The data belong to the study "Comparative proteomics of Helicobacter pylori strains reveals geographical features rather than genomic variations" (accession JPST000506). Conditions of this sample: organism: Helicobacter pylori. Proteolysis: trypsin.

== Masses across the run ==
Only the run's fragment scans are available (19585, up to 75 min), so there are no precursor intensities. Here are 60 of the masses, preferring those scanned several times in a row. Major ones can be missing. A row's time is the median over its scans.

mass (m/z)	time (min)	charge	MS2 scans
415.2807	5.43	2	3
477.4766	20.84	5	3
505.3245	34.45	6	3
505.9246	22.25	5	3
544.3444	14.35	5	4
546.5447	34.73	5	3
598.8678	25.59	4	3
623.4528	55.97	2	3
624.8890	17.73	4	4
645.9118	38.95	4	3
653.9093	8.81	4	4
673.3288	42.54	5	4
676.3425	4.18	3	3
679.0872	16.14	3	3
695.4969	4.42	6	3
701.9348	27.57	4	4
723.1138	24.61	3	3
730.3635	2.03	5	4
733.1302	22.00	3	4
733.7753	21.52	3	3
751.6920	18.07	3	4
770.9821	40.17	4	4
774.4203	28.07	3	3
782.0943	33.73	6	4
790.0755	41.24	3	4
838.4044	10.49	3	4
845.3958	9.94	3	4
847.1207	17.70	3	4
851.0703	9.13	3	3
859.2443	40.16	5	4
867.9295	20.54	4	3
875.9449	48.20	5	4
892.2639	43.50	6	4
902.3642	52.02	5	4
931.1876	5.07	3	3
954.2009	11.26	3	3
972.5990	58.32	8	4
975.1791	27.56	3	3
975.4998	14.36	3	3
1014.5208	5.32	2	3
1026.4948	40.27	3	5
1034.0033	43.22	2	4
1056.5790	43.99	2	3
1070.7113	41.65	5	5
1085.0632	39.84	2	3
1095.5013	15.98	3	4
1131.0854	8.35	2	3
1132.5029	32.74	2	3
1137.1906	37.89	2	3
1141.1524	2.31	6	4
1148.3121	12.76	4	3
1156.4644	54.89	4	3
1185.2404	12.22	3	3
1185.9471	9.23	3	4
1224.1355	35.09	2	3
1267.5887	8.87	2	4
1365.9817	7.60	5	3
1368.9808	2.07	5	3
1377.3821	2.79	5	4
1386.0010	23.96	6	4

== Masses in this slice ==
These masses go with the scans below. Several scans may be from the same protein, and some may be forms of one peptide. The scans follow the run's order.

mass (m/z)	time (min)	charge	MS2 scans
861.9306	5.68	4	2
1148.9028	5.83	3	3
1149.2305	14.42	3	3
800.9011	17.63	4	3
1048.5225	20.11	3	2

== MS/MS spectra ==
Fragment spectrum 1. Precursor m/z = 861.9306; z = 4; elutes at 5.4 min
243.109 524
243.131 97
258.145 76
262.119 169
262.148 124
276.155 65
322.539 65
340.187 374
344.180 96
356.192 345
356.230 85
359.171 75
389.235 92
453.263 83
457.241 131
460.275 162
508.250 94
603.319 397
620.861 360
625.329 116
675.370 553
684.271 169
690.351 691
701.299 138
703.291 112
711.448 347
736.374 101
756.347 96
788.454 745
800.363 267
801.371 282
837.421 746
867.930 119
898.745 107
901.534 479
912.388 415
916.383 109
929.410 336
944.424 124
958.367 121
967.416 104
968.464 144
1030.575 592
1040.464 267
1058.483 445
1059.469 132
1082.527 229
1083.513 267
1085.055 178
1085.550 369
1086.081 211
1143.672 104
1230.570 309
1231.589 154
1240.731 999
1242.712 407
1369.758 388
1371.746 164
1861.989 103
Best candidate: NQLTSVGDEGGFAPNFNNNVEPLEIISQAIEK
Match probability: 99%
Other contenders: none
Ion assignments: {"243.109": "b2", "258.145": "y2-H2O", "262.119": "internal NF", "276.155": "y2", "340.187": "internal EPL", "356.192": "b3", "359.171": "internal PNF", "389.235": "y3", "457.241": "b4", "460.275": "y4", "620.861": "y11++", "625.329": "b6-H2O", "675.370": "y6", "701.299": "internal PNFNNN", "788.454": "y7", "901.534": "y8", "944.424": "b9", "1030.575": "y9", "1040.464": "b11-H2O", "1058.483": "b11", "1085.055": "y19++", "1085.550": "y19++ isotope", "1143.672": "y10", "1240.731": "y11", "1369.758": "y12"}
Probable second peptide in the scan: AFFDSNSNNALGLFNMFSGNAVSR, charge 3, m/z 860.73; its peaks: y6 603.319, y7 690.351, y8 837.421, y9 968.464

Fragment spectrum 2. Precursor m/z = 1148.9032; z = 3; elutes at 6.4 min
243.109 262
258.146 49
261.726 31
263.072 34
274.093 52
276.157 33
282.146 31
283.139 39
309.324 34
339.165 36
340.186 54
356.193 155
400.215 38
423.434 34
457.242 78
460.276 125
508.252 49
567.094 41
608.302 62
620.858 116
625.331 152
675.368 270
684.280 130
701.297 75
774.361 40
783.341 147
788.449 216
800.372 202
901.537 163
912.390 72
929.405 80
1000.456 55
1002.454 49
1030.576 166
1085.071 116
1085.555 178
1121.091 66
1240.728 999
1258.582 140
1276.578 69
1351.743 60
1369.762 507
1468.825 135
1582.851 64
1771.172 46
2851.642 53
Same neutral mass as scan 1, at another charge. Shared peaks include that scan's y6, y7, y8, y9, y11, y11++, y12 and y19++.
Best candidate: NQLTSVGDEGGFAPNFNNNVEPLEIISQAIEK
Match probability: 90%
Other contenders: none
Ion assignments: {"243.109": "b2", "258.146": "y2-H2O", "276.157": "y2", "283.139": "internal APN", "339.165": "b3-NH3", "340.186": "internal EPL", "356.193": "b3", "457.242": "b4", "460.276": "y4", "620.858": "y11++", "625.331": "b6-H2O", "675.368": "y6", "701.297": "internal PNFNNN", "788.449": "y7", "901.537": "y8", "1030.576": "y9", "1085.071": "y19++", "1240.728": "y11", "1258.582": "b13-H2O", "1276.578": "b13", "1351.743": "y12-H2O", "1369.762": "y12", "1468.825": "y13", "1582.851": "y14"}

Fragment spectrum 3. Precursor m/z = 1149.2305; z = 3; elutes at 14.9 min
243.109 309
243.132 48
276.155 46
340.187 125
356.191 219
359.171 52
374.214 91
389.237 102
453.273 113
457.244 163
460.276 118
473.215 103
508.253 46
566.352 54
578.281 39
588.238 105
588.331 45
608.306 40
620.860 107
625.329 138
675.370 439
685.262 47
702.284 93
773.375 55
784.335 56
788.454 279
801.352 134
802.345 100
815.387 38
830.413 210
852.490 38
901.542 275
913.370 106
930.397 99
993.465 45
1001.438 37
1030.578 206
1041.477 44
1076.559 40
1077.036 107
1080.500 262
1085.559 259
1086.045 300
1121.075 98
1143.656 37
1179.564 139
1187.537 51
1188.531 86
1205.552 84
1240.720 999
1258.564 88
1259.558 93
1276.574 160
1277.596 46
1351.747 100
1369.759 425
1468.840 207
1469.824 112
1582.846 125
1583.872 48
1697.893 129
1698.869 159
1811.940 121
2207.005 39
Relative to scan 1, this peptide measures about 0.98 Da heavier. The peaks in common include that scan's y6, y7, y8, y9, y10, y11, y11++ and y12. Shifted by that mass, divided by the ion's charge: that scan's y19++ to 1085.559.
Best candidate: NQLTSVGDEGGFAPNFNNN(+0.98)VEPLEIISQAIEK
Match probability: 55%
Other contenders: NQLTSVGDEGGFAPNFNN(+0.98)NVEPLEIISQAIEK 35%; NQLTSVGDEGGFAPNFN(+0.98)NNVEPLEIISQAIEK 5%
Ion assignments under the best match: {"243.109": "b2", "276.155": "y2", "340.187": "internal EPL", "356.191": "b3", "359.171": "internal PNF", "389.237": "y3", "453.273": "internal PLEI", "457.244": "b4", "460.276": "y4", "473.215": "internal PNFN", "566.352": "internal PLEII", "588.331": "y5", "620.860": "y11++", "625.329": "b6-H2O", "675.370": "y6", "702.284": "internal PNFNNN(+0.98)", "788.454": "y7", "815.387": "b8", "901.542": "y8", "1001.438": "b10", "1030.578": "y9", "1076.559": "y19-H2O++", "1077.036": "y19-NH3++", "1085.559": "y19++", "1121.075": "y20++", "1143.656": "y10", "1187.537": "b12-H2O", "1188.531": "b12-NH3", "1205.552": "b12", "1240.720": "y11", "1258.564": "b13-H2O", "1259.558": "b13-NH3", "1276.574": "b13", "1351.747": "y12-H2O", "1369.759": "y12", "1468.840": "y13", "1583.872": "y14", "1697.893": "y15", "1811.940": "y16"}

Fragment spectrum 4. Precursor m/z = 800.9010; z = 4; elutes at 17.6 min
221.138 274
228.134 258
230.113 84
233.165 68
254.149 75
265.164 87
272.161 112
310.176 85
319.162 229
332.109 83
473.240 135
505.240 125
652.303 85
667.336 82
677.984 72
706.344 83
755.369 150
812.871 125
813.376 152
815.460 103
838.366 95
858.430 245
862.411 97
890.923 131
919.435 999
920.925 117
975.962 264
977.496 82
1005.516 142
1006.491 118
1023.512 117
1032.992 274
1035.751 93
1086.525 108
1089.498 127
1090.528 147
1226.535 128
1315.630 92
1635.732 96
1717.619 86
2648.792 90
Best candidate: VATLTDFGAFLNLGGVDGLLHNHDAFWD(+57.02)K
Match probability: 65%
Other contenders: VATLTDFGAFLNLGGVDGLLHNHDAFWDK(+57.02) 5%
Ion assignments under the best match: {"228.134": "internal LN", "254.149": "b3-H2O", "272.161": "b3", "319.162": "y2", "505.240": "y3", "652.303": "y4", "755.369": "y12++", "812.871": "y13++", "813.376": "y13++ isotope", "838.366": "y6", "858.430": "b9-H2O", "862.411": "y14++", "890.923": "y15++", "919.435": "y16++", "975.962": "y17++", "1005.516": "b10-H2O", "1023.512": "b10", "1032.992": "y18++", "1226.535": "y9"}

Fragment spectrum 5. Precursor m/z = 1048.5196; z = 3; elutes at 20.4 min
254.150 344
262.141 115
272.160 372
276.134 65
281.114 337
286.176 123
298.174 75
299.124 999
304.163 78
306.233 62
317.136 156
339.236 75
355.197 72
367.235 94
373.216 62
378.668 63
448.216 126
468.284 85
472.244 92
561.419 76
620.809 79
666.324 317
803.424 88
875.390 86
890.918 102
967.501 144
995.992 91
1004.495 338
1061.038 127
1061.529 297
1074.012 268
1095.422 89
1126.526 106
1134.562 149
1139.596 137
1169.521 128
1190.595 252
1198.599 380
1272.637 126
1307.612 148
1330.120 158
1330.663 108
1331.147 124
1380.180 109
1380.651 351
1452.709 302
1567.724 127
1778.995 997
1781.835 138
Best candidate: VATLTDFGAFLNLGGVDGLLHNHDAFWDK
Match probability: 90%
Other contenders: none
Ion assignments: {"254.150": "b3-H2O", "262.141": "y2", "272.160": "b3", "276.134": "internal FGA", "286.176": "internal ATL", "367.235": "b4-H2O", "448.216": "y3", "468.284": "b5-H2O", "666.324": "y5", "890.918": "y16++", "995.992": "y18-NH3++", "1004.495": "y18++", "1061.038": "y19++", "1134.562": "y20++", "1169.521": "y9", "1198.599": "y22++", "1380.180": "y25++", "1452.709": "y12", "1567.724": "y13"}

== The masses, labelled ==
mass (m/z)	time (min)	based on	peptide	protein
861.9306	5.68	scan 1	NQLTSVGDEGGFAPNFNNNVEPLEIISQAIEK	a variant or close relative of eno
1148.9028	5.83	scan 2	NQLTSVGDEGGFAPNFNNNVEPLEIISQAIEK	a variant or close relative of eno
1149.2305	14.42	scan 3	NQLTSVGDEGGFAPNFNNN(+0.98)VEPLEIISQAIEK (site uncertain)	a variant or close relative of eno
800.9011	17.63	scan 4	VATLTDFGAFLNLGGVDGLLHNHDAFWD(+57.02)K (uncertain)	rpsA, if the peptide is right
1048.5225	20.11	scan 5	VATLTDFGAFLNLGGVDGLLHNHDAFWDK	rpsA